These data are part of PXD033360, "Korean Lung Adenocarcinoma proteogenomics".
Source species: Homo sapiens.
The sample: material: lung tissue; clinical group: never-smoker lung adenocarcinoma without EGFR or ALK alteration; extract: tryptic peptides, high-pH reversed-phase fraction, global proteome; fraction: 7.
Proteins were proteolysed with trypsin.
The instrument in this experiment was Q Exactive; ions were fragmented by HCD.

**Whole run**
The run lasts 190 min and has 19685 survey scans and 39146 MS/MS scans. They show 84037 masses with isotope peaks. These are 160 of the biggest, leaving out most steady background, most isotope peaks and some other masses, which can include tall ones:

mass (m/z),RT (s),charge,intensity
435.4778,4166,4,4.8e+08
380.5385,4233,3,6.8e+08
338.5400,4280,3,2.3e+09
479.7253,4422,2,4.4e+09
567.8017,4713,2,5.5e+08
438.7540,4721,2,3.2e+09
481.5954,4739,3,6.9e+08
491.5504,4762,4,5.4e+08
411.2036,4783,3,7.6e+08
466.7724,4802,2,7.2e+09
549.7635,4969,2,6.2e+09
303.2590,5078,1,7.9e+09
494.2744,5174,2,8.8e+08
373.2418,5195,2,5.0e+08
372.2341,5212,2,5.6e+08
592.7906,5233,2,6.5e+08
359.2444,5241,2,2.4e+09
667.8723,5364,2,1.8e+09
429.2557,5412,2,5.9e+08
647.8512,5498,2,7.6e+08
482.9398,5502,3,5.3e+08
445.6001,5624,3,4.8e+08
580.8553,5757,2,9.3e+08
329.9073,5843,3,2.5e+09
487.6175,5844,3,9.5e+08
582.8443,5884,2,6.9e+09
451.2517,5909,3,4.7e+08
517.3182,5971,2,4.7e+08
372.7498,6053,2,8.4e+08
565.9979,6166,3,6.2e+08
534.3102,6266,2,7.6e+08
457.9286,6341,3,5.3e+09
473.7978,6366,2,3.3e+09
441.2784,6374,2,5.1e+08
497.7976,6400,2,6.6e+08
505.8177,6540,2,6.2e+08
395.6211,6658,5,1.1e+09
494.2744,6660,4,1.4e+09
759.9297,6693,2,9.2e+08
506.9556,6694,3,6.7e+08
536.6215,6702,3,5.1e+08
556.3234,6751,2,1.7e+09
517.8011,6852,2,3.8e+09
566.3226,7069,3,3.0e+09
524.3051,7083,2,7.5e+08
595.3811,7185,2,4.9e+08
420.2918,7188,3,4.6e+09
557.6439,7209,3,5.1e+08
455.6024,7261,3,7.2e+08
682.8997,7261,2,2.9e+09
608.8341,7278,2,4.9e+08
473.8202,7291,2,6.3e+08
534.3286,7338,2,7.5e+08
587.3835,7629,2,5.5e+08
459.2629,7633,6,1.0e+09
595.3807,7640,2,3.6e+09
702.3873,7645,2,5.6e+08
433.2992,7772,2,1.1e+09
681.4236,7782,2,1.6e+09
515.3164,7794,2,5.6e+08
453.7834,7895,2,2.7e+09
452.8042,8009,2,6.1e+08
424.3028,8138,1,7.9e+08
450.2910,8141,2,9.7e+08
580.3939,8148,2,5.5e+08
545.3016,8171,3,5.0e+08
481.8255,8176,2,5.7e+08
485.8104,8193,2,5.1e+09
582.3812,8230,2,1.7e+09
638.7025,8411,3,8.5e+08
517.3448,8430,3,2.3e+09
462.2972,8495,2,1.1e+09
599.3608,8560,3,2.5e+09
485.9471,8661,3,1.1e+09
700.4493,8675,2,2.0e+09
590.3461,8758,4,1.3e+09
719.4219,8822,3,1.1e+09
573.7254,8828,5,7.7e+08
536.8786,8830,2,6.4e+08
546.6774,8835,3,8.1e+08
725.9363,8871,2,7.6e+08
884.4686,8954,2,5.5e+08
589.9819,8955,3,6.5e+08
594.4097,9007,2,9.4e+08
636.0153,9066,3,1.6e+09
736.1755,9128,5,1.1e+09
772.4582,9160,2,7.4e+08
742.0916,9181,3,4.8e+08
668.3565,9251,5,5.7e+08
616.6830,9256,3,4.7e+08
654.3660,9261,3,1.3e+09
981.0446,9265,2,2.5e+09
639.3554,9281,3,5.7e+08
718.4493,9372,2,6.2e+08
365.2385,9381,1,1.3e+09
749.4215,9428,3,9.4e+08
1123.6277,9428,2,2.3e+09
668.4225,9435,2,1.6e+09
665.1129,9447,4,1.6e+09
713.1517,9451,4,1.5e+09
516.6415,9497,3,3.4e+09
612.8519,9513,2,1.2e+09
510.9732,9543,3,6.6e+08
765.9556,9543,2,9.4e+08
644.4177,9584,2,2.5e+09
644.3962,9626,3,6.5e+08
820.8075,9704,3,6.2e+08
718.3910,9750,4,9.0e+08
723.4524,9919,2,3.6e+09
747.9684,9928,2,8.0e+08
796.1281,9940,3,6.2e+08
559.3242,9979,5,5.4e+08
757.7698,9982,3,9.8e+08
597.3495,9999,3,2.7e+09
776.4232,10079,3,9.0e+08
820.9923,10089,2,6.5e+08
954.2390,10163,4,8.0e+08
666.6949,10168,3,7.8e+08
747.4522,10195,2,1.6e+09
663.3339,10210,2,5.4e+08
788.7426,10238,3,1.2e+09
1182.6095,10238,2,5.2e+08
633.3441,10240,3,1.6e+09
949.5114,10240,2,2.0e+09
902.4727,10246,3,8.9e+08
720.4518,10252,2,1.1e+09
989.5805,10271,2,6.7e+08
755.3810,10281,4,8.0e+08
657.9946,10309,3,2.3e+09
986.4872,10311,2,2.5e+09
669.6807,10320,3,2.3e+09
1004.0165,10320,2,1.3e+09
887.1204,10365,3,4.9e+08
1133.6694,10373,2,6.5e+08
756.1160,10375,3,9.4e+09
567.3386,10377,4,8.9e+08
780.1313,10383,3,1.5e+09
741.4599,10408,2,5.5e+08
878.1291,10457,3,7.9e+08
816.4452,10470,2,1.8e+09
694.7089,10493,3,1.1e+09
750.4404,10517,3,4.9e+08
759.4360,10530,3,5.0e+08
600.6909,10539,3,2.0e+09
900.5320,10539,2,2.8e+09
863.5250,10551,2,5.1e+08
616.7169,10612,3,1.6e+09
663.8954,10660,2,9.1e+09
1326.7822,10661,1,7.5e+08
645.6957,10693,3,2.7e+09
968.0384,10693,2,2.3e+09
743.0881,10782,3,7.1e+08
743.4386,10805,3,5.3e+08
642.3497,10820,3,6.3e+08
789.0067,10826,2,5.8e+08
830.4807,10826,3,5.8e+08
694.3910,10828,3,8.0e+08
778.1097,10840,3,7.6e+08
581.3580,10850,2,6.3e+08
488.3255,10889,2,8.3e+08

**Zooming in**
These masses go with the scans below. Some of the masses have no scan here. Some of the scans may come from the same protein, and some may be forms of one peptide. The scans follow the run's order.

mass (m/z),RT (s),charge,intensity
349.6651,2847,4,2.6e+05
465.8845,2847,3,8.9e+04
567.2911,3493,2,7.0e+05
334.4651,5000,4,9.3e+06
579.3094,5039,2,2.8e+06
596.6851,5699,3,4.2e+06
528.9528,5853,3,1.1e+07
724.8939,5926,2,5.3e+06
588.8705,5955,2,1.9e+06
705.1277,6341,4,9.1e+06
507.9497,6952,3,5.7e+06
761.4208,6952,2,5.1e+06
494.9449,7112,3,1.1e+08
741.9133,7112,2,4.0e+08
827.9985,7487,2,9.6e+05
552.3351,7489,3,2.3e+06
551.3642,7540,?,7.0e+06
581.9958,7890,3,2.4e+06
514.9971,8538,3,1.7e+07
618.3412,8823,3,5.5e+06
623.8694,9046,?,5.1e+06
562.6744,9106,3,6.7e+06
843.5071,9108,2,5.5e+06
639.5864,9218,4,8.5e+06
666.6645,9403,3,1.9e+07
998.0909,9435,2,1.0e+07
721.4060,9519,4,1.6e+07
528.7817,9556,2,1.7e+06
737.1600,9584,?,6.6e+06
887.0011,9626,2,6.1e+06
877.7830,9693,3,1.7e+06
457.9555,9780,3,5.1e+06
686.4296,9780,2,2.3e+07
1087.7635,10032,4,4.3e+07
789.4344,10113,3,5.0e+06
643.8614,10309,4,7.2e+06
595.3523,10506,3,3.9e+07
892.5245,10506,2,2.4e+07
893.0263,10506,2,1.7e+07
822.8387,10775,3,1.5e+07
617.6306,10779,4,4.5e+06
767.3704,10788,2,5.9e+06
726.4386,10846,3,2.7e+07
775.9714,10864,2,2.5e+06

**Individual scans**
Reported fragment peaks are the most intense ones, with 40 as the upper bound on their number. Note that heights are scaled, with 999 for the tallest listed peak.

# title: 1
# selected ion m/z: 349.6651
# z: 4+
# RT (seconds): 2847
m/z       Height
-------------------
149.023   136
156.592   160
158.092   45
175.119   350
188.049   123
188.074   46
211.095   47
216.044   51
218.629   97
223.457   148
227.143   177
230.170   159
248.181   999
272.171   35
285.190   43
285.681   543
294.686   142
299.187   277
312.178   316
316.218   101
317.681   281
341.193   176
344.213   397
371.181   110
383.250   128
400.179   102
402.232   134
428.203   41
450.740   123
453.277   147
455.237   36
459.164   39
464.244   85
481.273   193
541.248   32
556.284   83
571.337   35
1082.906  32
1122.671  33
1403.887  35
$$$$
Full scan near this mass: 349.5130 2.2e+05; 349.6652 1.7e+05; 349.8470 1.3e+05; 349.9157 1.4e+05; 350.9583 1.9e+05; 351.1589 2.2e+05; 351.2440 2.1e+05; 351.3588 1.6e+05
Peak labels:
175.12,y1 +R
312.18,y2 +H
156.59,y2^2+
541.25,y5 +GGD
344.21,b1 +[TMT6plex]-N
481.27,b2 +H
371.18,b4^2+ +ME
428.20,b5^2+ +N
158.09,y1-17
464.24,b2-17
316.22,a1
453.28,a2
230.17,tag ion
Possible sequences: {"[TMT6plex]-NHMENGGDHR": 0.99}
Protein: Tripartite motif-containing protein 29 (TRIM29, Q14134)

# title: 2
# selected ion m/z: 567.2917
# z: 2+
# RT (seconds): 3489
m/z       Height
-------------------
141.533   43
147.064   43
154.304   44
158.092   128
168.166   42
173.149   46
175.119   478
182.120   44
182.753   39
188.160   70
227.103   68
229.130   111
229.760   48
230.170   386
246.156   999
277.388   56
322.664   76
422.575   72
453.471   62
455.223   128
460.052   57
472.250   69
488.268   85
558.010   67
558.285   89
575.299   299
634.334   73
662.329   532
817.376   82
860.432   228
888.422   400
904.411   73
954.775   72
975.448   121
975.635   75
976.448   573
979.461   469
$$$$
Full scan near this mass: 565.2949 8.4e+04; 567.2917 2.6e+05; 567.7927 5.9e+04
Peak labels:
175.12,y1 +R
246.16,y2 +A
472.25,y4 +PE
817.38,y8
488.27,b3 +[TMT6plex]-SNG
575.30,b4 +S
662.33,b5 +S
888.42,b7 +PE
158.09,y1-17
229.13,y2-17
455.22,y4-17
634.33,a5
860.43,a7
558.29,precursor-18^2+
227.10,PE internal
230.17,tag ion
Possible sequences: {"[TMT6plex]-SNGSSPEAR": 0.99}
Protein: Tripartite motif-containing protein 29 (TRIM29, Q14134)

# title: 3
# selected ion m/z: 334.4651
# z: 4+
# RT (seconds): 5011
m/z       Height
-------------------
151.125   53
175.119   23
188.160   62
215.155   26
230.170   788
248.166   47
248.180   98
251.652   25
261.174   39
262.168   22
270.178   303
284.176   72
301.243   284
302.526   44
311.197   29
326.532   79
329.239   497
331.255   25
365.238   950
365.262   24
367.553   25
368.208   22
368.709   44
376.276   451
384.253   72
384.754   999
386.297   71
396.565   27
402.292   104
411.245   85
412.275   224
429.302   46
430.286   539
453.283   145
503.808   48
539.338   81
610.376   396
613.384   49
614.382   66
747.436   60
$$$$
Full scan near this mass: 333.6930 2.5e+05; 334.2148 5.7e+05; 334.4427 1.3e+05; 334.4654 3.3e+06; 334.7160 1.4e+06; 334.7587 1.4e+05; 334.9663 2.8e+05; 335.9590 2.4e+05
Peak labels: no ion series assigned
Possible sequences: unidentified

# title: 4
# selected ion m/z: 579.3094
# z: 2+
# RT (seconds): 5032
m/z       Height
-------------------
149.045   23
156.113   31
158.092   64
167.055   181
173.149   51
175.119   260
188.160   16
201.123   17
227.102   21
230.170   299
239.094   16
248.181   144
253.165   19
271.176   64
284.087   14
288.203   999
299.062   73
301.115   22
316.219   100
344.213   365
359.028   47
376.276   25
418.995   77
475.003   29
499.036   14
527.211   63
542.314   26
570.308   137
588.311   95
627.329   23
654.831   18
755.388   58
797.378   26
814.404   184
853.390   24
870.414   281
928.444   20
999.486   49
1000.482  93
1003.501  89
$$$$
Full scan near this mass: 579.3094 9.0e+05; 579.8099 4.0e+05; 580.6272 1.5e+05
Peak labels:
175.12,y1 +R
288.20,y2 +L
588.31,y5 +GQD
814.40,y7 +PE
344.21,b1 +[TMT6plex]-N
570.31,b3 +PE
627.33,b4 +G
755.39,b5 +Q
870.41,b6 +D
158.09,y1-17
271.18,y2-17
797.38,y7-17
853.39,b6-17
316.22,a1
542.31,a3
227.10,PE internal
301.12,GQD internal
527.21,PEGQD internal
230.17,tag ion
Possible sequences: {"[TMT6plex]-NPEGQDLR": 0.99}
Protein: Tyrosine-protein kinase Fgr (FGR, P09769)

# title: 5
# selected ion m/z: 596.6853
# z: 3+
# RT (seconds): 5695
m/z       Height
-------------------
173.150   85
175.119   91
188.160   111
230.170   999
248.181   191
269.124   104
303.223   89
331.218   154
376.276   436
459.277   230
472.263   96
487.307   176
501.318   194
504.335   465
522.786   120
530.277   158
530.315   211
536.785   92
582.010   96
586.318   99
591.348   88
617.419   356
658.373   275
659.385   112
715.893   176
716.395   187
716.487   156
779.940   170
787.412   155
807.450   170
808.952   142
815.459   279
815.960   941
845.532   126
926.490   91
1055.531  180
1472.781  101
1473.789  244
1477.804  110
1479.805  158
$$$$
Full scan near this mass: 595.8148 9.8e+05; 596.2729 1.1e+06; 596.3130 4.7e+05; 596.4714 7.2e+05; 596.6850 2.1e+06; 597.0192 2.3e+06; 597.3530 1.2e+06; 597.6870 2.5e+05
Peak labels:
376.28,y1 +K[TMT6plex]
504.34,y2 +Q
617.42,y3 +I
716.49,y4 +V
845.53,y5 +E
501.32,y6^2+ +R
331.22,b1 +[TMT6plex]-T
459.28,b2 +Q
530.32,b3 +A
658.37,b4 +Q
787.41,b5 +E
472.26,b6^2+ +R
536.79,b7^2+ +E
586.32,b8^2+ +V
487.31,y2-17
926.49,b6-17
1055.53,b7-17
303.22,a1
230.17,tag ion
Possible sequences: {"[TMT6plex]-TQAQEREVIQK[TMT6plex]": 0.99}
Protein: AP-1 complex subunit gamma-like 2 (AP1G2, O75843)

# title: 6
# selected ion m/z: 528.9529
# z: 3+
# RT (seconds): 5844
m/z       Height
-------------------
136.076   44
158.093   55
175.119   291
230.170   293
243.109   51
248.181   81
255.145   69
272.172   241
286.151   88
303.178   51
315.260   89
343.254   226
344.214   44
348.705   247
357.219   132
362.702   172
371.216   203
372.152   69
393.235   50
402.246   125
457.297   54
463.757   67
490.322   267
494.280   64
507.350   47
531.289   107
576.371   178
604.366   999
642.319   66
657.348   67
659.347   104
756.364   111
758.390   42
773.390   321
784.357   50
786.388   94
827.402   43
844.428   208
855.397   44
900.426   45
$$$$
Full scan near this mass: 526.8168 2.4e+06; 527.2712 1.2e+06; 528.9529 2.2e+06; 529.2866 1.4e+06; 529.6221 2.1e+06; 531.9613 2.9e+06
Peak labels:
175.12,y1 +R
303.18,y2 +Q
402.25,y3 +V
531.29,y4 +E
659.35,y5 +Q
773.39,y6 +N
844.43,y7 +A
343.25,b1 +[TMT6plex]-L
490.32,b2 +F
604.37,b3 +N
371.22,b4^2+ +H
463.76,b6^2+ +AN
158.09,y1-17
286.15,y2-17
642.32,y5-17
756.36,y6-17
827.40,y7-17
362.70,b4-17^2+
315.26,a1
576.37,a3
243.11,NQ internal
372.15,NQE internal
230.17,tag ion
Possible sequences: {"[TMT6plex]-LFNHANQEVQR": 0.99}
Protein: Plakophilin-3 (PKP3, Q9Y446)

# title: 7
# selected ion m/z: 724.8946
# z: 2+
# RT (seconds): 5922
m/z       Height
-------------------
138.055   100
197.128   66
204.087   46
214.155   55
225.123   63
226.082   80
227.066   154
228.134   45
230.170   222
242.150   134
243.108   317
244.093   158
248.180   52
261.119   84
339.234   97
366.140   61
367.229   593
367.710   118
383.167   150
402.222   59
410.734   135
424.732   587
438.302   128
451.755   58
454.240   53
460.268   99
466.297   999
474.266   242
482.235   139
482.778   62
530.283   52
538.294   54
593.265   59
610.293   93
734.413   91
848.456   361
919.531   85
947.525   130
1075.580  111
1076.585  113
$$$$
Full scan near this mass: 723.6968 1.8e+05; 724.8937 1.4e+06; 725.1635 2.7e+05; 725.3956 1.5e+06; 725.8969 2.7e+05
Peak labels:
261.12,y2 +QN
367.23,b1 +[TMT6plex]-H
466.30,b2 +V
734.41,b6
367.71,b6^2+
848.46,b7 +N
424.73,b7^2+
947.53,b8 +V
474.27,b8^2+
1075.58,b9 +Q
538.29,b9^2+
243.11,y2-18
244.09,y2-17
339.23,a1
438.30,a2
919.53,a8
197.13,VP internal
214.16,QI-28 internal
228.13,VQ internal
242.15,QI internal
383.17,PGGGN internal
482.24,PGGGNV internal
230.17,tag ion
1076.59,b9 M+1
Possible sequences: {"[TMT6plex]-HVPGGGNVQIQN": 0.99}
Protein: Microtubule-associated protein 4 (MAP4, P27816)

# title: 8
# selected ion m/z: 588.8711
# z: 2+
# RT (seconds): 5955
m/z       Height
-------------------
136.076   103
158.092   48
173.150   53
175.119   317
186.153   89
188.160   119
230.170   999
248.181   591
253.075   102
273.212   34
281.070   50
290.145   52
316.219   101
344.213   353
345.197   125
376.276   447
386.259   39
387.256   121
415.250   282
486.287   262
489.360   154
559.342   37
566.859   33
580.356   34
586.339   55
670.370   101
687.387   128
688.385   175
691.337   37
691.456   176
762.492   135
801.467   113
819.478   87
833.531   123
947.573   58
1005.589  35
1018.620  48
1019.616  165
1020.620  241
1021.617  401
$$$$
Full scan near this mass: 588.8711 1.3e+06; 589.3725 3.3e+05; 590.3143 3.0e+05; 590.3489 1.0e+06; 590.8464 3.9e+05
Peak labels:
376.28,y1 +K[TMT6plex]
489.36,y2 +L
691.46,y4 +TT
762.49,y5 +A
833.53,y6 +A
344.21,b1 +[TMT6plex]-N
415.25,b2 +A
486.29,b3 +A
688.39,b5 +TT
801.47,b6 +L
670.37,b5-18
316.22,a1
387.26,a2
580.36,precursor-17^2+
230.17,tag ion
Possible sequences: {"[TMT6plex]-NAATTLK[TMT6plex]": 0.98}
Protein: A disintegrin and metalloproteinase with thrombospondin motifs 5 (ADAMTS5, Q9UNA0)

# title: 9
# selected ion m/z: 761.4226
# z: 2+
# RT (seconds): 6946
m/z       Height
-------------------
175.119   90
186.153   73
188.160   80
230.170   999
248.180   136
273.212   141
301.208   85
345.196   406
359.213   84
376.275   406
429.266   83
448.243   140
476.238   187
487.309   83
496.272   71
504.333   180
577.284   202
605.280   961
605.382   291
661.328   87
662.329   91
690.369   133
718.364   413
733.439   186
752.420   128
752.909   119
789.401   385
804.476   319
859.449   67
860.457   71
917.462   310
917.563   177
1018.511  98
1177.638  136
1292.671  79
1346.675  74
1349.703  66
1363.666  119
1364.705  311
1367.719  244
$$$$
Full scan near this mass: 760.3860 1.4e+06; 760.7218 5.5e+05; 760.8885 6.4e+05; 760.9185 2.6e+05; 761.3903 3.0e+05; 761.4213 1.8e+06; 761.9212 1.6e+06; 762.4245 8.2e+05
Peak labels:
376.28,y1 +K[TMT6plex]
504.33,y2 +Q
605.38,y3 +T
733.44,y4 +Q
804.48,y5 +A
917.56,y6 +I
1177.64,y8 +ME
345.20,b1 +[TMT6plex]-D
476.24,b2 +M
605.28,b3 +E
718.36,b4 +I
789.40,b5 +A
917.46,b6 +Q
1018.51,b7 +T
487.31,y2-17
448.24,a2
577.28,a3
690.37,a4
752.42,precursor-18^2+
752.91,precursor-17^2+
230.17,tag ion
Possible sequences: {"[TMT6plex]-DMEIAQTQK[TMT6plex]": 0.99}
Protein: Microtubule-associated protein 4 (MAP4, P27816)

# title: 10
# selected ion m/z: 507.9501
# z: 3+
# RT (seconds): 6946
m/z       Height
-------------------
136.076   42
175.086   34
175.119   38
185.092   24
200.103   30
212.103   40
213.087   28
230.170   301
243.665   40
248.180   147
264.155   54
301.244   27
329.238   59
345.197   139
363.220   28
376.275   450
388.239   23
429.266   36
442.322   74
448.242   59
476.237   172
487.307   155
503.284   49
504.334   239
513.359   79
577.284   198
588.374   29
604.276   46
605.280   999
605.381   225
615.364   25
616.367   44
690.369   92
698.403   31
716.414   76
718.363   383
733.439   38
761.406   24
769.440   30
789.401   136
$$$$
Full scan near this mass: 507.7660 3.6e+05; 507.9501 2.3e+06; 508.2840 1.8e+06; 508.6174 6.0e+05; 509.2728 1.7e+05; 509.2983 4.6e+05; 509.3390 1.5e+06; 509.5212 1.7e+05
Same neutral mass as scan 9, at another charge and at about the same time. Recurring here: scan 9's b2, b3, b4, b5, y1, y2, y3 and y4.
Peak labels:
376.28,y1 +K[TMT6plex]
504.33,y2 +Q
605.38,y3 +T
733.44,y4 +Q
345.20,b1 +[TMT6plex]-D
476.24,b2 +M
605.28,b3 +E
718.36,b4 +I
789.40,b5 +A
487.31,y2-17
716.41,y4-17
448.24,a2
577.28,a3
690.37,a4
761.41,a5
200.10,AQ internal
230.17,tag ion
Possible sequences: {"[TMT6plex]-DMEIAQTQK[TMT6plex]": 0.99}
Protein: Microtubule-associated protein 4 (MAP4, P27816)

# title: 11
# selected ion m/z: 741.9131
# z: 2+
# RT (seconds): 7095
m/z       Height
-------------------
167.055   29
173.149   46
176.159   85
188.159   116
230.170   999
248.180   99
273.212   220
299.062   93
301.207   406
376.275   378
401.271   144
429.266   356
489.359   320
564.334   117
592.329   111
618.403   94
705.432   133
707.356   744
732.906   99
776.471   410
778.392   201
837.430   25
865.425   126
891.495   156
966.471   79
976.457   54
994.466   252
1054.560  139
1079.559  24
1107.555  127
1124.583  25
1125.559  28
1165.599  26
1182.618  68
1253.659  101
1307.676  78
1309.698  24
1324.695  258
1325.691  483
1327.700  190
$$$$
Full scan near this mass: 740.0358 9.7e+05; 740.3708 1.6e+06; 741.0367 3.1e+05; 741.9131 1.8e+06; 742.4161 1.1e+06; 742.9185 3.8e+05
Peak labels:
376.28,y1 +K[TMT6plex]
489.36,y2 +L
618.40,y3 +E
705.43,y4 +S
776.47,y5 +A
891.50,y6 +D
1054.56,y7 +Y
1182.62,y8 +Q
301.21,b1 +[TMT6plex]-A
429.27,b2 +Q
592.33,b3 +Y
707.36,b4 +D
778.39,b5 +A
865.43,b6 +S
994.47,b7 +E
1107.56,b8 +L
1165.60,y8-17
976.46,b7-18
273.21,a1
401.27,a2
564.33,a3
837.43,a6
966.47,a7
1079.56,a8
732.91,precursor-18^2+
230.17,tag ion
Possible sequences: {"[TMT6plex]-AQYDASELK[TMT6plex]": 0.99}
Protein: Annexin A2 (ANXA2, P07355) (or a close relative)

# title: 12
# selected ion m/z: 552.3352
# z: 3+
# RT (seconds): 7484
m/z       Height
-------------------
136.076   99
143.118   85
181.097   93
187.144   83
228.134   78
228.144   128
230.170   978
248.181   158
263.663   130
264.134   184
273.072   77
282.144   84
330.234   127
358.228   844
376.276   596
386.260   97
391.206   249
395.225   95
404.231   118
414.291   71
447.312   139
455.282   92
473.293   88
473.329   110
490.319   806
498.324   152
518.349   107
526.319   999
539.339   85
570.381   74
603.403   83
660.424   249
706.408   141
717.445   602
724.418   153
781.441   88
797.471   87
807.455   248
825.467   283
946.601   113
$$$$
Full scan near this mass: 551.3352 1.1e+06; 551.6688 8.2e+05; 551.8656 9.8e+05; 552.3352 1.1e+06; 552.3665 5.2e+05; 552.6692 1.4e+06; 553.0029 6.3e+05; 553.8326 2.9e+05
Peak labels:
376.28,y1 +K[TMT6plex]
490.32,y2 +N
603.40,y3 +L
660.42,y4 +G
717.45,y5 +G
358.23,b1 +[TMT6plex]-Q
455.28,b2 +P
526.32,b3 +A
724.42,b5 +PT
825.47,b6 +T
473.29,y2-17
706.41,b5-18
807.46,b6-18
330.23,a1
498.32,a3
797.47,a6
228.13,LN internal
230.17,tag ion
Possible sequences: {"[TMT6plex]-QPAPTTIGGLNK[TMT6plex]": 0.99}
Protein: Microtubule-associated protein 4 (MAP4, P27816)

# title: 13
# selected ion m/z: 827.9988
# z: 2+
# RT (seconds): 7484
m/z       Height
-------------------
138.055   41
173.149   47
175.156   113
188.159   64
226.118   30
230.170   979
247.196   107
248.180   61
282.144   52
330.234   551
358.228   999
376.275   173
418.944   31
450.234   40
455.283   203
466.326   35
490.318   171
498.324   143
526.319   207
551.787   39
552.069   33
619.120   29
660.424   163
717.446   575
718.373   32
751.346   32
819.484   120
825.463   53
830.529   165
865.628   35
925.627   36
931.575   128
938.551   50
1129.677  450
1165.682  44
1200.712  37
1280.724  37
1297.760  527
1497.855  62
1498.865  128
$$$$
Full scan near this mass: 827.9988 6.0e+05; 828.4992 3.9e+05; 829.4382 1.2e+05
The same neutral mass as scan 12, in a different charge state and at about the same time. The peaks in common include scan 12's b1, b2, b3, b6, y1, y2, y4 and y5.
Peak labels:
376.28,y1 +K[TMT6plex]
490.32,y2 +N
660.42,y4 +GL
717.45,y5 +G
830.53,y6 +I
931.58,y7 +T
1129.68,y9 +PT
1200.71,y10 +A
1297.76,y11 +P
358.23,b1 +[TMT6plex]-Q
455.28,b2 +P
526.32,b3 +A
825.46,b6 +PTT
938.55,b7 +I
1165.68,b10 +GGL
330.23,a1
498.32,a3
819.48,precursor-17^2+
230.17,tag ion
Possible sequences: {"[TMT6plex]-QPAPTTIGGLNK[TMT6plex]": 0.99}
Protein: Microtubule-associated protein 4 (MAP4, P27816)

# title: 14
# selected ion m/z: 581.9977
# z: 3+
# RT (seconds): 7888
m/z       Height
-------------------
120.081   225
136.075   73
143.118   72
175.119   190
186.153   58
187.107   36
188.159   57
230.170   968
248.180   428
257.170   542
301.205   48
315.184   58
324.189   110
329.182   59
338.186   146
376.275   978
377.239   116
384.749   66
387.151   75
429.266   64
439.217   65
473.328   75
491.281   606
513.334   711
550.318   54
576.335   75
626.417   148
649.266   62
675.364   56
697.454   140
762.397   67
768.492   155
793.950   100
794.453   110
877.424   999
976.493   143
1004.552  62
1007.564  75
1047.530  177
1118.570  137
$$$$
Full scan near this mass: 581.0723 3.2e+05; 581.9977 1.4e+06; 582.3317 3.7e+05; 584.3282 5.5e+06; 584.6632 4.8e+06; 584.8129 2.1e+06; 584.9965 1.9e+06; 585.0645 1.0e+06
Peak labels:
376.28,y1 +K[TMT6plex]
513.33,y2 +H
257.17,y2^2+
626.42,y3 +L
697.45,y4 +A
768.49,y5 +A
384.75,y5^2+
377.24,b1 +[TMT6plex]-F
491.28,b2 +N
675.36,b4 +PS
762.40,b5 +S
877.42,b6 +D
976.49,b7 +V
1047.53,b8 +A
1118.57,b9 +A
387.15,PSSD internal
120.08,immonium F
230.17,tag ion
Possible sequences: {"[TMT6plex]-FNPSSDVAALHK[TMT6plex]": 0.99}
Protein: Annexin A1 (ANXA1, P04083)

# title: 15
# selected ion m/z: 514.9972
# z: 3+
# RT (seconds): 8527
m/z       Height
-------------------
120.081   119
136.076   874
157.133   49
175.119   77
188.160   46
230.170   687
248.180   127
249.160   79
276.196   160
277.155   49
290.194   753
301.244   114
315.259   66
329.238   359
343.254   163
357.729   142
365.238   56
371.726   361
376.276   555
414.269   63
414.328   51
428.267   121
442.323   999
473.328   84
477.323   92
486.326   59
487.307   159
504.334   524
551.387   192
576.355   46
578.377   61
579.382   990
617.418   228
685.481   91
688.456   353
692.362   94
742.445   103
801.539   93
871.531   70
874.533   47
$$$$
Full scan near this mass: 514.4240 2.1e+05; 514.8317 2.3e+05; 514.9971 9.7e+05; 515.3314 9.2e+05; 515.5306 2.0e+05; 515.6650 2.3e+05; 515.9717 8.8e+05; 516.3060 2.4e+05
Peak labels:
376.28,y1 +K[TMT6plex]
504.33,y2 +Q
617.42,y3 +I
688.46,y4 +A
801.54,y5 +L
329.24,b1 +[TMT6plex]-V
442.32,b2 +L
579.38,b3 +H
290.19,b3^2+
742.45,b4 +Y
371.73,b4^2+
428.27,b5^2+ +L
486.33,y2-18
487.31,y2-17
301.24,a1
414.33,a2
551.39,a3
249.16,YL-28 internal
277.16,YL internal
136.08,immonium Y
230.17,tag ion
Possible sequences: {"[TMT6plex]-VLHYLAIQK[TMT6plex]": 0.99}
Protein: Rab3 GTPase-activating protein catalytic subunit (RAB3GAP1, Q15042)

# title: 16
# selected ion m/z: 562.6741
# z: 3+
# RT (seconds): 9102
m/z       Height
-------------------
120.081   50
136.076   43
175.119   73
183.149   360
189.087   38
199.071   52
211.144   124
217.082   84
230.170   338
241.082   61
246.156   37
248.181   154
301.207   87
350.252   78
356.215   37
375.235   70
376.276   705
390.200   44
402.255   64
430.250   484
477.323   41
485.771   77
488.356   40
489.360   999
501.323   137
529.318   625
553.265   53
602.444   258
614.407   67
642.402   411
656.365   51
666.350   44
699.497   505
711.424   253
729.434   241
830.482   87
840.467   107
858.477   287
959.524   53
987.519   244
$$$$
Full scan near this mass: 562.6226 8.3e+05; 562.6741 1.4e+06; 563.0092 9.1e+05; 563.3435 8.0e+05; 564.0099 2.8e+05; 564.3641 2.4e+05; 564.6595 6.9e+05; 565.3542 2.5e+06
Peak labels:
376.28,y1 +K[TMT6plex]
489.36,y2 +L
602.44,y3 +I
699.50,y4 +P
350.25,y4^2+
301.21,b1 +[TMT6plex]-A
430.25,b2 +E
529.32,b3 +V
642.40,b4 +L
729.43,b5 +S
858.48,b6 +E
987.52,b7 +E
711.42,b5-18
840.47,b6-18
402.26,a2
501.32,a3
614.41,a4
830.48,a6
959.52,a7
183.15,PI-28 internal
189.09,SE-28 internal
199.07,SE-18 internal
211.14,PI internal
217.08,SE internal
230.17,tag ion
Possible sequences: {"[TMT6plex]-AEVLSEEPILK[TMT6plex]": 0.99}
Protein: eIF5-mimic protein 2 (BZW1, Q7L1Q6)

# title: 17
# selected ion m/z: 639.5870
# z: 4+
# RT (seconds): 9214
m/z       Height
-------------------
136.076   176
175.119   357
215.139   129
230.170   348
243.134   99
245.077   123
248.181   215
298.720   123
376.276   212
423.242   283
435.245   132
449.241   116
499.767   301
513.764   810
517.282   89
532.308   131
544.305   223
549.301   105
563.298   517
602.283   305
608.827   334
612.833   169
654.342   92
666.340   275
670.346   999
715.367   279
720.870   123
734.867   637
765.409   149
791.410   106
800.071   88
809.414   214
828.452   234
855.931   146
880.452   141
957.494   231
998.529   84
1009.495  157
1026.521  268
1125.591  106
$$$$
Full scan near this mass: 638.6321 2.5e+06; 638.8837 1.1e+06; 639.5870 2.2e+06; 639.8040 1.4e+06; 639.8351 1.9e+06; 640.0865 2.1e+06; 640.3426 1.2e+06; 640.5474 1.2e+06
Peak labels:
175.12,y1 +R
423.24,y6^2+
544.31,y8^2+ +IE
608.83,y9^2+ +E
666.34,y10^2+ +D
765.41,y12^2+ +VV
449.24,b6^2+
1026.52,b7 +E
513.76,b7^2+
1125.59,b8 +V
563.30,b8^2+
612.83,b9^2+ +V
670.35,b10^2+ +D
734.87,b11^2+ +E
791.41,b12^2+ +I
855.93,b13^2+ +E
602.28,y4-17
715.37,y5-17
828.45,y6-17
957.49,y7-17
532.31,b2-17
809.41,b5-17
880.45,b6-17
1009.50,b7-17
998.53,a7
215.14,EI-28 internal
243.13,EI internal
245.08,DE internal
136.08,immonium Y
230.17,tag ion
Possible sequences: {"[TMT6plex]-RYYGGAEVVDEIELLC[Carbamidomethyl]QRR": 0.99}
Protein: Serine hydroxymethyltransferase, mitochondrial (SHMT2, P34897)

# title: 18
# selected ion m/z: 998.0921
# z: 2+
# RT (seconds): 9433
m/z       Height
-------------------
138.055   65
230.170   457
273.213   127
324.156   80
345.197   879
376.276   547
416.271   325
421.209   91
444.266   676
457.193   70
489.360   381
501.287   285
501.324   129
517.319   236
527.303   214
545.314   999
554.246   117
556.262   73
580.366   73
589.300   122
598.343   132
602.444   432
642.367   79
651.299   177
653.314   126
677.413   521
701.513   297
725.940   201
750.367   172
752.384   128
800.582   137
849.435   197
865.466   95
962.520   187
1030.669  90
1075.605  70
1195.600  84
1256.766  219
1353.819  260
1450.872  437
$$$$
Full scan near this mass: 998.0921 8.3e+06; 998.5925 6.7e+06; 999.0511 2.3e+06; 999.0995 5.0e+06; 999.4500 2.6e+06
Peak labels:
376.28,y1 +K[TMT6plex]
489.36,y2 +I
602.44,y3 +L
701.51,y4 +V
800.58,y5 +V
1030.67,y7 +TE
580.37,y8^2+ +E
1256.77,y9 +P
1353.82,y10 +P
677.41,y10^2+
1450.87,y11 +P
725.94,y11^2+
345.20,b1 +[TMT6plex]-D
444.27,b2 +V
545.31,b3 +T
642.37,b4 +P
1195.60,b9
527.30,b3-18
416.27,a2
517.32,a3
324.16,PPE internal
421.21,PPPE internal
457.19,PETE internal
554.25,PPETE internal
556.26,PETEV internal
651.30,PPPETE internal
653.31,PPETEV internal
230.17,tag ion
Possible sequences: {"[TMT6plex]-DVTPPPETEVVLIK[TMT6plex]": 0.99}
Protein: Microtubule-associated protein 4 (MAP4, P27816)

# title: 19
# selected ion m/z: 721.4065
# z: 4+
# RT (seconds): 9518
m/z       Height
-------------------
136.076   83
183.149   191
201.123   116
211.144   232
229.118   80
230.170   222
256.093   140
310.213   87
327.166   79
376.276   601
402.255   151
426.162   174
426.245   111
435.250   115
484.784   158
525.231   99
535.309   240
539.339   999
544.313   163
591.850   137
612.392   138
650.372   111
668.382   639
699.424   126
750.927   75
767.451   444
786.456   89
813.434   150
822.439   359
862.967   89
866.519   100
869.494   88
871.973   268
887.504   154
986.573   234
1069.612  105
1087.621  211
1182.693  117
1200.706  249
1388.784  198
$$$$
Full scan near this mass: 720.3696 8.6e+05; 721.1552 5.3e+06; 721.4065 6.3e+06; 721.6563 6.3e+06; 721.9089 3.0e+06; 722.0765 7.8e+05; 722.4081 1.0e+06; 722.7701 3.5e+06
Peak labels:
376.28,y1 +K[TMT6plex]
539.34,y2 +Y
668.38,y3 +E
767.45,y4 +V
866.52,y5 +V
402.26,b2 +[TMT6plex]-AT
612.39,b4 +PL
699.42,b5 +S
786.46,b6 +S
887.50,b7 +T
986.57,b8 +V
1087.62,b9 +T
1200.71,b10 +L
650.37,y3-18
869.49,b7-18
1069.61,b9-18
1182.69,b10-18
183.15,PL-28 internal
201.12,LS internal
211.14,PL internal
229.12,VE internal
310.21,VPL internal
136.08,immonium Y
230.17,tag ion
Possible sequences: {"[TMT6plex]-ATPLSSTVTLSM[Oxidation]SADVPLVVEYK[TMT6plex]": 0.90}
Protein: Proliferating cell nuclear antigen (PCNA, P12004)

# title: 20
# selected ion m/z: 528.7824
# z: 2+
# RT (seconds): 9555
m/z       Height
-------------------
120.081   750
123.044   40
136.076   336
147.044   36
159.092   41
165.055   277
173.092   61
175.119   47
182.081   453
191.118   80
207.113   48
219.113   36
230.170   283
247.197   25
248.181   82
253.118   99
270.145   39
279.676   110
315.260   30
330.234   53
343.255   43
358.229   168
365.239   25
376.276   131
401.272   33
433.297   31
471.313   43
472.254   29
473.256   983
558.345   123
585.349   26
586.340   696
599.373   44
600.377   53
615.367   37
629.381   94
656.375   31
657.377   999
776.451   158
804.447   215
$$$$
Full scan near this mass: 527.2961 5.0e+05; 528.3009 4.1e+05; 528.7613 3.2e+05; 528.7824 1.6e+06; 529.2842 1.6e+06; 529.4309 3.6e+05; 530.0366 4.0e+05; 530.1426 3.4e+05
Peak labels:
182.08,y1 +Y
253.12,y2 +A
358.23,b1 +[TMT6plex]-Q
473.26,b2 +D
586.34,b3 +I
657.38,b4 +A
804.45,b5 +F
330.23,a1
558.35,a3
629.38,a4
776.45,a5
191.12,AF-28 internal
219.11,AF internal
120.08,immonium F
136.08,immonium Y
230.17,tag ion
Possible sequences: {"[TMT6plex]-QDIAFAY": 0.99}
Protein: Annexin A2 (ANXA2, P07355)

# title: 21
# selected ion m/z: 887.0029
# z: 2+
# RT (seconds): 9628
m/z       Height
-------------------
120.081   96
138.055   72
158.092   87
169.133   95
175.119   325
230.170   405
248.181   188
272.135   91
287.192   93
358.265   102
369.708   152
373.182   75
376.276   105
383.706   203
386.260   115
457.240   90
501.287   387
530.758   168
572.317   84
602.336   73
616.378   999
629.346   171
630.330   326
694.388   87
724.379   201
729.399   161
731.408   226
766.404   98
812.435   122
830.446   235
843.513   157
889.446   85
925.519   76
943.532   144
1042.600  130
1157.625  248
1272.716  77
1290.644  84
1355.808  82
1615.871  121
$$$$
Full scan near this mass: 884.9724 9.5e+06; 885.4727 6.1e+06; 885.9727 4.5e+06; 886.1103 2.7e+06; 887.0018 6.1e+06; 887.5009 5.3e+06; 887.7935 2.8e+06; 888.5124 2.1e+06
Peak labels:
175.12,y1 +R
616.38,y5
731.41,y6 +N[Deamidated]
1272.72,y11
287.19,b1 +[TMT6plex]-G
386.26,b2 +V
501.29,b3 +D
630.33,b4 +E
729.40,b5 +V
830.45,b6 +T
943.53,b7 +I
1042.60,b8 +V
1157.63,b9 +N[Deamidated]
158.09,y1-17
272.14,y2-17
373.18,y3-17
812.44,b6-18
925.52,b7-18
358.27,a2
602.34,a4
230.17,tag ion
Possible sequences: {"[TMT6plex]-GVDEVTIVN[Deamidated]ILTNR": 0.99}
Protein: Annexin A2 (ANXA2, P07355)

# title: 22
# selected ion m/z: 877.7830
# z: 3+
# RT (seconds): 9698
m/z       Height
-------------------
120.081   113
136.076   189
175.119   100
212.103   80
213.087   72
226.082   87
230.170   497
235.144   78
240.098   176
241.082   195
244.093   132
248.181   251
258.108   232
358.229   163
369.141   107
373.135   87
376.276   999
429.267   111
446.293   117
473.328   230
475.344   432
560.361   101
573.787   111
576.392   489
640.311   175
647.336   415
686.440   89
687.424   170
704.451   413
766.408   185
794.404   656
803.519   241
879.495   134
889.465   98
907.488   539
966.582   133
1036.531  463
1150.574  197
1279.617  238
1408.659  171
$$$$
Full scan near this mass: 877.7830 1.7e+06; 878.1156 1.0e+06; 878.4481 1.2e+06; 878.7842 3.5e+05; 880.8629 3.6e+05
Peak labels:
376.28,y1 +K[TMT6plex]
475.34,y2 +V
576.39,y3 +T
704.45,y4 +Q
803.52,y5 +V
966.58,y6 +Y
358.23,b1 +[TMT6plex]-Q
429.27,b2 +A
647.34,b3 +W[Dioxidation]
794.40,b4 +F
907.49,b5 +I
1036.53,b6 +E
1150.57,b7 +N
1279.62,b8 +E
1408.66,b9 +E
686.44,y4-18
687.42,y4-17
766.41,a4
879.50,a5
226.08,EN-18 internal
240.10,EQ-18 internal
244.09,EN internal
258.11,EQ internal
373.14,ENE internal
120.08,immonium F
136.08,immonium Y
230.17,tag ion
Possible sequences: {"[TMT6plex]-QAW[Dioxidation]FIENEEQEYVQTVK[TMT6plex]": 0.90}
Protein: Annexin A1 (ANXA1, P04083)

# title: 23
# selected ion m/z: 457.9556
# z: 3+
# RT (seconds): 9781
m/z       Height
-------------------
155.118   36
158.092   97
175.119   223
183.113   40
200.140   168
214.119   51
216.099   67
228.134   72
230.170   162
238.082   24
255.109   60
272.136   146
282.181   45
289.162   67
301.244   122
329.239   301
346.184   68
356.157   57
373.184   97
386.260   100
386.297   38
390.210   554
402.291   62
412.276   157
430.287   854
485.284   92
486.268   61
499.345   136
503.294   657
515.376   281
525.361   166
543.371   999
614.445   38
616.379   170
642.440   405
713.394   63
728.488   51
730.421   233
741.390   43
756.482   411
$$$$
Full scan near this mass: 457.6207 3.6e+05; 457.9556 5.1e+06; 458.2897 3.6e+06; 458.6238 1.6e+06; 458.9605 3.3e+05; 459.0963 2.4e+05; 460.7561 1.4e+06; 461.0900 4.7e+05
Relative to scan 21, the neutral mass is about 401.15 Da lighter. The peaks in common include scan 21's y1 and y5. Moved by the same mass: that scan's b9 to 756.48 (b5 here).
Peak labels:
175.12,y1 +R
289.16,y2 +N
390.21,y3 +T
503.29,y4 +L
616.38,y5 +I
730.42,y6 +N
329.24,b1 +[TMT6plex]-V
430.29,b2 +T
543.37,b3 +I
642.44,b4 +V
756.48,b5 +N
158.09,y1-17
272.14,y2-17
373.18,y3-17
485.28,y4-18
486.27,y4-17
713.39,y6-17
412.28,b2-18
525.36,b3-18
301.24,a1
402.29,a2
515.38,a3
614.45,a4
728.49,a5
200.14,NI-28 internal
214.12,VN internal
216.10,TN internal
228.13,NI internal
230.17,tag ion
Possible sequences: {"[TMT6plex]-VTIVNILTNR": 0.99}
Protein: Annexin A2 (ANXA2, P07355)

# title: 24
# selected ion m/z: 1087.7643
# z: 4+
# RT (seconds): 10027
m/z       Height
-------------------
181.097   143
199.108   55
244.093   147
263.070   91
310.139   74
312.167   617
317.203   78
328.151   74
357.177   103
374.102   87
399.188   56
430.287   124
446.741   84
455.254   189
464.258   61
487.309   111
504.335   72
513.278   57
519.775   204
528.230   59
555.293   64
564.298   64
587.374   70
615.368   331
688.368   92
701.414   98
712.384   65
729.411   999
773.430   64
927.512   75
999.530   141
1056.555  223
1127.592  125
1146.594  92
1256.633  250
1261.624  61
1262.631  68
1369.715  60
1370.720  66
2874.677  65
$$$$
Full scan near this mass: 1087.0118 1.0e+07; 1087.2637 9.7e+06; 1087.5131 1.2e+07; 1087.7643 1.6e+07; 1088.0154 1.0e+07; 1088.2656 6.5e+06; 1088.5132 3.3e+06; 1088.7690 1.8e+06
Peak labels: no ion series assigned
Possible sequences: unknown

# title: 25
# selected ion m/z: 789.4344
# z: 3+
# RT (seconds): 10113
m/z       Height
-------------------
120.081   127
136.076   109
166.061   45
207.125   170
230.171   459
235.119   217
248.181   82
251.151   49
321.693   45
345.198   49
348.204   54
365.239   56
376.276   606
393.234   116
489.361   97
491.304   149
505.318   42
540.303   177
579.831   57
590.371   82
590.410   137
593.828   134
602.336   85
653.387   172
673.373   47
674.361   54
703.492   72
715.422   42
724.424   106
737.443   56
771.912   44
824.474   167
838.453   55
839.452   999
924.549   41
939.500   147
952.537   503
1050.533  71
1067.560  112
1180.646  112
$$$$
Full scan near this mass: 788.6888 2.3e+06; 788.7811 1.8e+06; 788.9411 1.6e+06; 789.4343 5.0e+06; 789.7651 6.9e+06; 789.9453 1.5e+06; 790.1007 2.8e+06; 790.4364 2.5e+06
Peak labels:
376.28,y1 +K[TMT6plex]
491.30,y2 +D
590.37,y3 +V
737.44,y4 +F
824.47,y5 +S
939.50,y6 +D
1067.56,y7 +Q
1180.65,y8 +L
393.23,b1 +[TMT6plex]-Y
540.30,b2 +F
653.39,b3 +I
724.42,b4 +A
839.45,b5 +D
952.54,b6 +L
593.83,b8^2+ +PH
771.91,b11^2+ +LQD
1050.53,y7-17
365.24,a1
207.13,PH-28 internal
235.12,PH internal
251.15,HL internal
348.20,LPH internal
120.08,immonium F
136.08,immonium Y
230.17,tag ion
Possible sequences: {"[TMT6plex]-YFIADLPHLQDSFVDK[TMT6plex]": 0.99}
Protein: Integrator complex subunit 4 (INTS4, Q96HW7)

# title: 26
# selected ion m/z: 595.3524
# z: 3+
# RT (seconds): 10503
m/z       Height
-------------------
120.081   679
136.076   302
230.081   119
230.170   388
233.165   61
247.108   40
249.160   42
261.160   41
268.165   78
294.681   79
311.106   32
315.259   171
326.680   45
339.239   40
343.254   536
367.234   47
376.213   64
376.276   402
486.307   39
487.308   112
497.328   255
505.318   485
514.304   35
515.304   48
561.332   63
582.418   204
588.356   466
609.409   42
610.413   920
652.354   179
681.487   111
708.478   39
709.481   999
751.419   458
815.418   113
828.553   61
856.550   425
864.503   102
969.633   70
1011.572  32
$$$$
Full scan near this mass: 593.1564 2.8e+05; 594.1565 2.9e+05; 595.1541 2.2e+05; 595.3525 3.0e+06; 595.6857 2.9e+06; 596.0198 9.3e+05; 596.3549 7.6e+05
Peak labels:
376.28,y1 +K[TMT6plex]
505.32,y2 +E
652.35,y3 +M[Oxidation]
326.68,y3^2+
815.42,y4 +Y
343.25,b1 +[TMT6plex]-L
497.33,b3 +PG
610.41,b4 +L
709.48,b5 +V
856.55,b6 +F
969.63,b7 +L
487.31,y2-18
588.36,y3-64
294.68,y3-64^2+
751.42,y4-64
864.50,y5-64
1011.57,y6-64
315.26,a1
582.42,a4
681.49,a5
828.55,a6
233.17,FL-28 internal
261.16,FL internal
268.17,PGL internal
311.11,YM[Oxidation] internal
367.23,PGLV internal
514.30,PGLVF internal
120.08,immonium F
136.08,immonium Y
230.17,tag ion
Possible sequences: {"[TMT6plex]-LPGLVFLYM[Oxidation]EK[TMT6plex]": 0.99}
Protein: Prolargin (PRELP, P51888)

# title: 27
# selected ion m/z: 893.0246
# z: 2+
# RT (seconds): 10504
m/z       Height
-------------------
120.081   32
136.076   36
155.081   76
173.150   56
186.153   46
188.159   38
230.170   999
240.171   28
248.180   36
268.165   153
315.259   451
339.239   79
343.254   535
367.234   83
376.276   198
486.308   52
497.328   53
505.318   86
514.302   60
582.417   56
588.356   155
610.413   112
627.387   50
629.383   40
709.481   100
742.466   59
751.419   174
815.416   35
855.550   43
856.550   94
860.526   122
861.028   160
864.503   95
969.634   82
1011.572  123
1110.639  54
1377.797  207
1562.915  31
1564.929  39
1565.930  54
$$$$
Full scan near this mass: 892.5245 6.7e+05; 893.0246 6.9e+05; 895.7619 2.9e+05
Peak labels:
376.28,y1 +K[TMT6plex]
505.32,y2 +E
815.42,y4 +YM[Oxidation]
343.25,b1 +[TMT6plex]-L
497.33,b3 +PG
610.41,b4 +L
709.48,b5 +V
856.55,b6 +F
969.63,b7 +L
588.36,y3-64
751.42,y4-64
864.50,y5-64
1011.57,y6-64
1110.64,y7-64
1377.80,y10-64
315.26,a1
582.42,a4
860.53,precursor-64^2+
268.17,PGL internal
367.23,PGLV internal
514.30,PGLVF internal
627.39,PGLVFL internal
120.08,immonium F
136.08,immonium Y
230.17,tag ion
861.03,precursor-64^2+ M+1
Possible sequences: {"[TMT6plex]-LPGLVFLYM[Oxidation]EK[TMT6plex] via the M+1 peak": 0.99}
Protein: Prolargin (PRELP, P51888)

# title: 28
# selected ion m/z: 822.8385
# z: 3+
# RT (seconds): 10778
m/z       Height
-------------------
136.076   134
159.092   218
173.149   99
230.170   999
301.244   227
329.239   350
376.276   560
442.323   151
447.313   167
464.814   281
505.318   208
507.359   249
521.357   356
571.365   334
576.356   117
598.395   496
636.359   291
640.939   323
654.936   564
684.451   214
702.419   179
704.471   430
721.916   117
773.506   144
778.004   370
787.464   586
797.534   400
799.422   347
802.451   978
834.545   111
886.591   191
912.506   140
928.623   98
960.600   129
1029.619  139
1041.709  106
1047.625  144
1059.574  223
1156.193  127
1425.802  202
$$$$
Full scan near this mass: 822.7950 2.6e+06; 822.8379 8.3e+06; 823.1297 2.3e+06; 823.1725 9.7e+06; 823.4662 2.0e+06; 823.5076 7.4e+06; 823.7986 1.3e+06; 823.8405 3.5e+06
Peak labels:
376.28,y1 +K[TMT6plex]
505.32,y2 +E
636.36,y3 +M
799.42,y4 +Y
912.51,y5 +L
1059.57,y6 +F
1425.80,y10
329.24,b1 +[TMT6plex]-V
442.32,b2 +L
571.37,b3 +E
928.62,b4 +K[TMT6plex]
464.81,b4^2+
1041.71,b5 +L
521.36,b5^2+
598.40,b7^2+ +PG
654.94,b8^2+ +L
704.47,b9^2+ +V
778.00,b10^2+ +F
834.55,b11^2+ +L
301.24,a1
136.08,immonium Y
230.17,tag ion
Possible sequences: {"[TMT6plex]-VLEK[TMT6plex]LPGLVFLYMEK[TMT6plex]": 0.99}
Protein: Prolargin (PRELP, P51888)

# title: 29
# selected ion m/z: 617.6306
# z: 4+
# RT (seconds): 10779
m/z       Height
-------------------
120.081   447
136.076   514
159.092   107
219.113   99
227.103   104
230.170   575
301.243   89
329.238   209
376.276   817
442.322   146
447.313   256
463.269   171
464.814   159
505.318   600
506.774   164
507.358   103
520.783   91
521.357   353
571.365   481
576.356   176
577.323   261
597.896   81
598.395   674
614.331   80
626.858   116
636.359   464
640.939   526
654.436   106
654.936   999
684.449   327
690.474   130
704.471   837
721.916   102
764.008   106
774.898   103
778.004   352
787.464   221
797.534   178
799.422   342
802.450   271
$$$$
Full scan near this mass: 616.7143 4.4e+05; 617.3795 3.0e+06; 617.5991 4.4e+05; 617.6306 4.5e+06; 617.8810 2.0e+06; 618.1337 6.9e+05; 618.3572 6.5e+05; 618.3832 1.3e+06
Peak labels:
376.28,y1 +K[TMT6plex]
505.32,y2 +E
636.36,y3 +M
799.42,y4 +Y
329.24,b1 +[TMT6plex]-V
442.32,b2 +L
571.37,b3 +E
464.81,b4^2+ +K[TMT6plex]
521.36,b5^2+ +L
598.40,b7^2+ +PG
654.94,b8^2+ +L
704.47,b9^2+ +V
778.00,b10^2+ +F
301.24,a1
120.08,immonium F
136.08,immonium Y
230.17,tag ion
Possible sequences: {"[TMT6plex]-VLEK[TMT6plex]LPGLVFLYMEK[TMT6plex] via the M+1 peak": 0.99}
Protein: Prolargin (PRELP, P51888)

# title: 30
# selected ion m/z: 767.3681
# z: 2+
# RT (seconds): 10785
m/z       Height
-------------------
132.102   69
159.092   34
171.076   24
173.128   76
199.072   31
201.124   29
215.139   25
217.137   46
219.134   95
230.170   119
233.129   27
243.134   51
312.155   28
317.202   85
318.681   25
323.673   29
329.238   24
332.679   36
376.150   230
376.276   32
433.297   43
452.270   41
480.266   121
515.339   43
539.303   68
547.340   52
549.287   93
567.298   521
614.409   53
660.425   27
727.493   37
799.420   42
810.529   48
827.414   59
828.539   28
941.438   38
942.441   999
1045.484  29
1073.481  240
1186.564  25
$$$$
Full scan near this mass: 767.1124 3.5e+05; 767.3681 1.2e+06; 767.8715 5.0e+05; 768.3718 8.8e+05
Peak labels:
132.10,y1 +I
219.13,y2 +S
317.20,b1 +[TMT6plex]-S
480.27,b2 +Y
567.30,b3 +S
827.41,b5 +PY
942.44,b6 +D
1073.48,b7 +M
1186.56,b8 +L
201.12,y2-18
549.29,b3-18
452.27,a2
539.30,a3
799.42,a5
1045.48,a7
215.14,LE-28 internal
243.13,LE internal
376.15,PYD internal
230.17,tag ion
Possible sequences: {"[TMT6plex]-SYSPYDMLESI": 0.99}
Protein: Annexin A2 (ANXA2, P07355) (or a close relative)

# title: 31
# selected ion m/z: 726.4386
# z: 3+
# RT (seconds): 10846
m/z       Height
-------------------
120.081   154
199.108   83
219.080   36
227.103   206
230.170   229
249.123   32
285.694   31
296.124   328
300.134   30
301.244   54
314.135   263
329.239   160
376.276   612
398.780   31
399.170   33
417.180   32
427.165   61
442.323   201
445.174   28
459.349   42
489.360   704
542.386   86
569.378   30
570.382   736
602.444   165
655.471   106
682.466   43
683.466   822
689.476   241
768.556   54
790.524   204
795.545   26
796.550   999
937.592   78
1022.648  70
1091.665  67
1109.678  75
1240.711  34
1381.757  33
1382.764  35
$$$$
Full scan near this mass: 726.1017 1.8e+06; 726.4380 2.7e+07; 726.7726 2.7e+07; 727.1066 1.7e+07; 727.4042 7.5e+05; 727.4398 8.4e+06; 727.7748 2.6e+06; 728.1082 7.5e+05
Peak labels:
376.28,y1 +K[TMT6plex]
489.36,y2 +L
602.44,y3 +L
689.48,y4 +S
790.52,y5 +T
937.59,y6 +F
1381.76,y10
329.24,b1 +[TMT6plex]-V
442.32,b2 +L
570.38,b3 +Q
683.47,b4 +I
796.55,b5 +I
1022.65,b7 +PE
1109.68,b8 +S
1240.71,b9 +M
1091.67,b8-18
301.24,a1
542.39,a3
655.47,a4
768.56,a5
199.11,PE-28 internal
219.08,SM internal
227.10,PE internal
249.12,FT internal
296.12,PES-18 internal
314.14,PES internal
445.17,PESM internal
120.08,immonium F
230.17,tag ion
1382.76,y10 M+1
Possible sequences: {"[TMT6plex]-VLQIIPESMFTSLLK[TMT6plex]": 0.99}
Protein: WASH complex subunit 5 (WASHC5, Q12768)

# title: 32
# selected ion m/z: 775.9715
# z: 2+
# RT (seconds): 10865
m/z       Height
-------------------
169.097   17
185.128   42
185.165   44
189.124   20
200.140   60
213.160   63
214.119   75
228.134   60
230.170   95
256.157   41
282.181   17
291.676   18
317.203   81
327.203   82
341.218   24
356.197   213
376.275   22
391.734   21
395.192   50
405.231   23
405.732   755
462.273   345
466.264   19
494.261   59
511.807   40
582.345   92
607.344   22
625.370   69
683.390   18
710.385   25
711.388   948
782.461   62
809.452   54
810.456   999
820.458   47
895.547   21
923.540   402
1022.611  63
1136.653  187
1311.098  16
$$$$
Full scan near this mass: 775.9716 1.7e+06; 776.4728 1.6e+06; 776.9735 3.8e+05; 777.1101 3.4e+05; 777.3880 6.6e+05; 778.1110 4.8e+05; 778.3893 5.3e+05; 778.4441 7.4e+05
Peak labels:
189.12,y2 +AV
317.20,b1 +[TMT6plex]-S
582.35,b4 +PPA
711.39,b5 +E
810.46,b6 +V
923.54,b7 +L
1022.61,b8 +V
1136.65,b9 +N
683.39,a5
782.46,a6
895.55,a7
169.10,PA internal
185.13,IA internal
185.17,VL-28 internal
200.14,NI-28 internal
213.16,VL internal
214.12,VN internal
228.13,NI internal
327.20,LVN internal
341.22,NII internal
395.19,PPAE internal
494.26,PPAEV internal
607.34,PPAEVL internal
230.17,tag ion
Possible sequences: {"[TMT6plex]-SPPAEVLVNIIAV": 0.99}
Protein: Plakophilin-3 (PKP3, Q9Y446)

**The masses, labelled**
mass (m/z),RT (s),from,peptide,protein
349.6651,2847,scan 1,[TMT6plex]-NHMENGGDHR,TRIM29
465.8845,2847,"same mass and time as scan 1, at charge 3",[TMT6plex]-NHMENGGDHR,TRIM29
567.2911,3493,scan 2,[TMT6plex]-SNGSSPEAR,TRIM29
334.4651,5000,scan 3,not assigned,-
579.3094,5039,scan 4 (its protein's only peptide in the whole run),[TMT6plex]-NPEGQDLR,FGR (rests on one peptide)
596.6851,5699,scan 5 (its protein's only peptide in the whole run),[TMT6plex]-TQAQEREVIQK[TMT6plex],AP1G2 (rests on one peptide)
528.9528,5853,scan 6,[TMT6plex]-LFNHANQEVQR,PKP3
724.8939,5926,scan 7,[TMT6plex]-HVPGGGNVQIQN,MAP4
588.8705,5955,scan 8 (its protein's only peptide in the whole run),[TMT6plex]-NAATTLK[TMT6plex],ADAMTS5 (rests on one peptide)
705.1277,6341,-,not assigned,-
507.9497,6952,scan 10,[TMT6plex]-DMEIAQTQK[TMT6plex],MAP4
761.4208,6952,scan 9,[TMT6plex]-DMEIAQTQK[TMT6plex],MAP4
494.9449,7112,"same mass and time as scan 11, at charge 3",[TMT6plex]-AQYDASELK[TMT6plex],ANXA2 (or a close relative)
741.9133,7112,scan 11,[TMT6plex]-AQYDASELK[TMT6plex],ANXA2 (or a close relative)
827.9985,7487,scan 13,[TMT6plex]-QPAPTTIGGLNK[TMT6plex],MAP4
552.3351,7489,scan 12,[TMT6plex]-QPAPTTIGGLNK[TMT6plex],MAP4
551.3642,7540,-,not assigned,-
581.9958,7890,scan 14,[TMT6plex]-FNPSSDVAALHK[TMT6plex],ANXA1
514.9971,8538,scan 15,[TMT6plex]-VLHYLAIQK[TMT6plex],RAB3GAP1
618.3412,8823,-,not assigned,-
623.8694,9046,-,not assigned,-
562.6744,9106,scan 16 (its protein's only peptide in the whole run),[TMT6plex]-AEVLSEEPILK[TMT6plex],BZW1 (rests on one peptide)
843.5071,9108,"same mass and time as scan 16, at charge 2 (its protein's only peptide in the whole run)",[TMT6plex]-AEVLSEEPILK[TMT6plex],BZW1 (rests on one peptide)
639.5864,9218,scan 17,[TMT6plex]-RYYGGAEVVDEIELLC[Carbamidomethyl]QRR,SHMT2
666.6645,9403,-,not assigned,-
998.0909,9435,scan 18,[TMT6plex]-DVTPPPETEVVLIK[TMT6plex],MAP4
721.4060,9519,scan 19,[TMT6plex]-ATPLSSTVTLSM[Oxidation]SADVPLVVEYK[TMT6plex],PCNA
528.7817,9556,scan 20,[TMT6plex]-QDIAFAY,ANXA2
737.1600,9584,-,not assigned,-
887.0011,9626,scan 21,[TMT6plex]-GVDEVTIVN[Deamidated]ILTNR,ANXA2
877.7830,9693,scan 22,[TMT6plex]-QAW[Dioxidation]FIENEEQEYVQTVK[TMT6plex],ANXA1
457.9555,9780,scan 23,[TMT6plex]-VTIVNILTNR,ANXA2
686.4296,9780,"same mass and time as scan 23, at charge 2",[TMT6plex]-VTIVNILTNR,ANXA2
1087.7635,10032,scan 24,not assigned,-
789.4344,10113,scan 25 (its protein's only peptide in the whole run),[TMT6plex]-YFIADLPHLQDSFVDK[TMT6plex],INTS4 (rests on one peptide)
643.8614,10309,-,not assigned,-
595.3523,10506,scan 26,[TMT6plex]-LPGLVFLYM[Oxidation]EK[TMT6plex],PRELP
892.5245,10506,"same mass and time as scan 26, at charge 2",[TMT6plex]-LPGLVFLYM[Oxidation]EK[TMT6plex],PRELP
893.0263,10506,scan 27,[TMT6plex]-LPGLVFLYM[Oxidation]EK[TMT6plex] via the M+1 peak,PRELP
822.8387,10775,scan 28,[TMT6plex]-VLEK[TMT6plex]LPGLVFLYMEK[TMT6plex],PRELP
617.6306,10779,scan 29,[TMT6plex]-VLEK[TMT6plex]LPGLVFLYMEK[TMT6plex] via the M+1 peak,PRELP
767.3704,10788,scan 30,[TMT6plex]-SYSPYDMLESI,ANXA2 (or a close relative)
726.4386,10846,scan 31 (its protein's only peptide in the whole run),[TMT6plex]-VLQIIPESMFTSLLK[TMT6plex],WASHC5 (rests on one peptide)
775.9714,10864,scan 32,[TMT6plex]-SPPAEVLVNIIAV,PKP3

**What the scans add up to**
- Scans 1 and 2: 2 peptides of Tripartite motif-containing protein 29 (TRIM29, Q14134). These scans cover residues 9-17 and 440-449 of its 588 residues.
- Scans 6 and 32: 2 peptides of Plakophilin-3 (PKP3, Q9Y446). These scans cover residues 369-379 and 712-724 of its 797 residues.
- Scans 7, 9, 10, 12, 13 and 18: 4 peptides of Microtubule-associated protein 4 (MAP4, P27816). These scans cover residues 519-532, 591-599, 727-738 and 1016-1027 of its 1152 residues.
- Scans 11, 20, 21, 23 and 30: 5 peptides of Annexin A2 (ANXA2, P07355). These scans cover residues 50-63, 69-75, 107-115 and 234-244 of its 339 residues. 2 of the peptides could also come from a close relative.
- Scans 14 and 22: 2 peptides of Annexin A1 (ANXA1, P04083). These scans cover residues 10-26 and 42-53 of its 346 residues.
- Scans 26, 27, 28 and 29: 2 peptides of Prolargin (PRELP, P51888). These scans cover residues 145-159 of its 382 residues.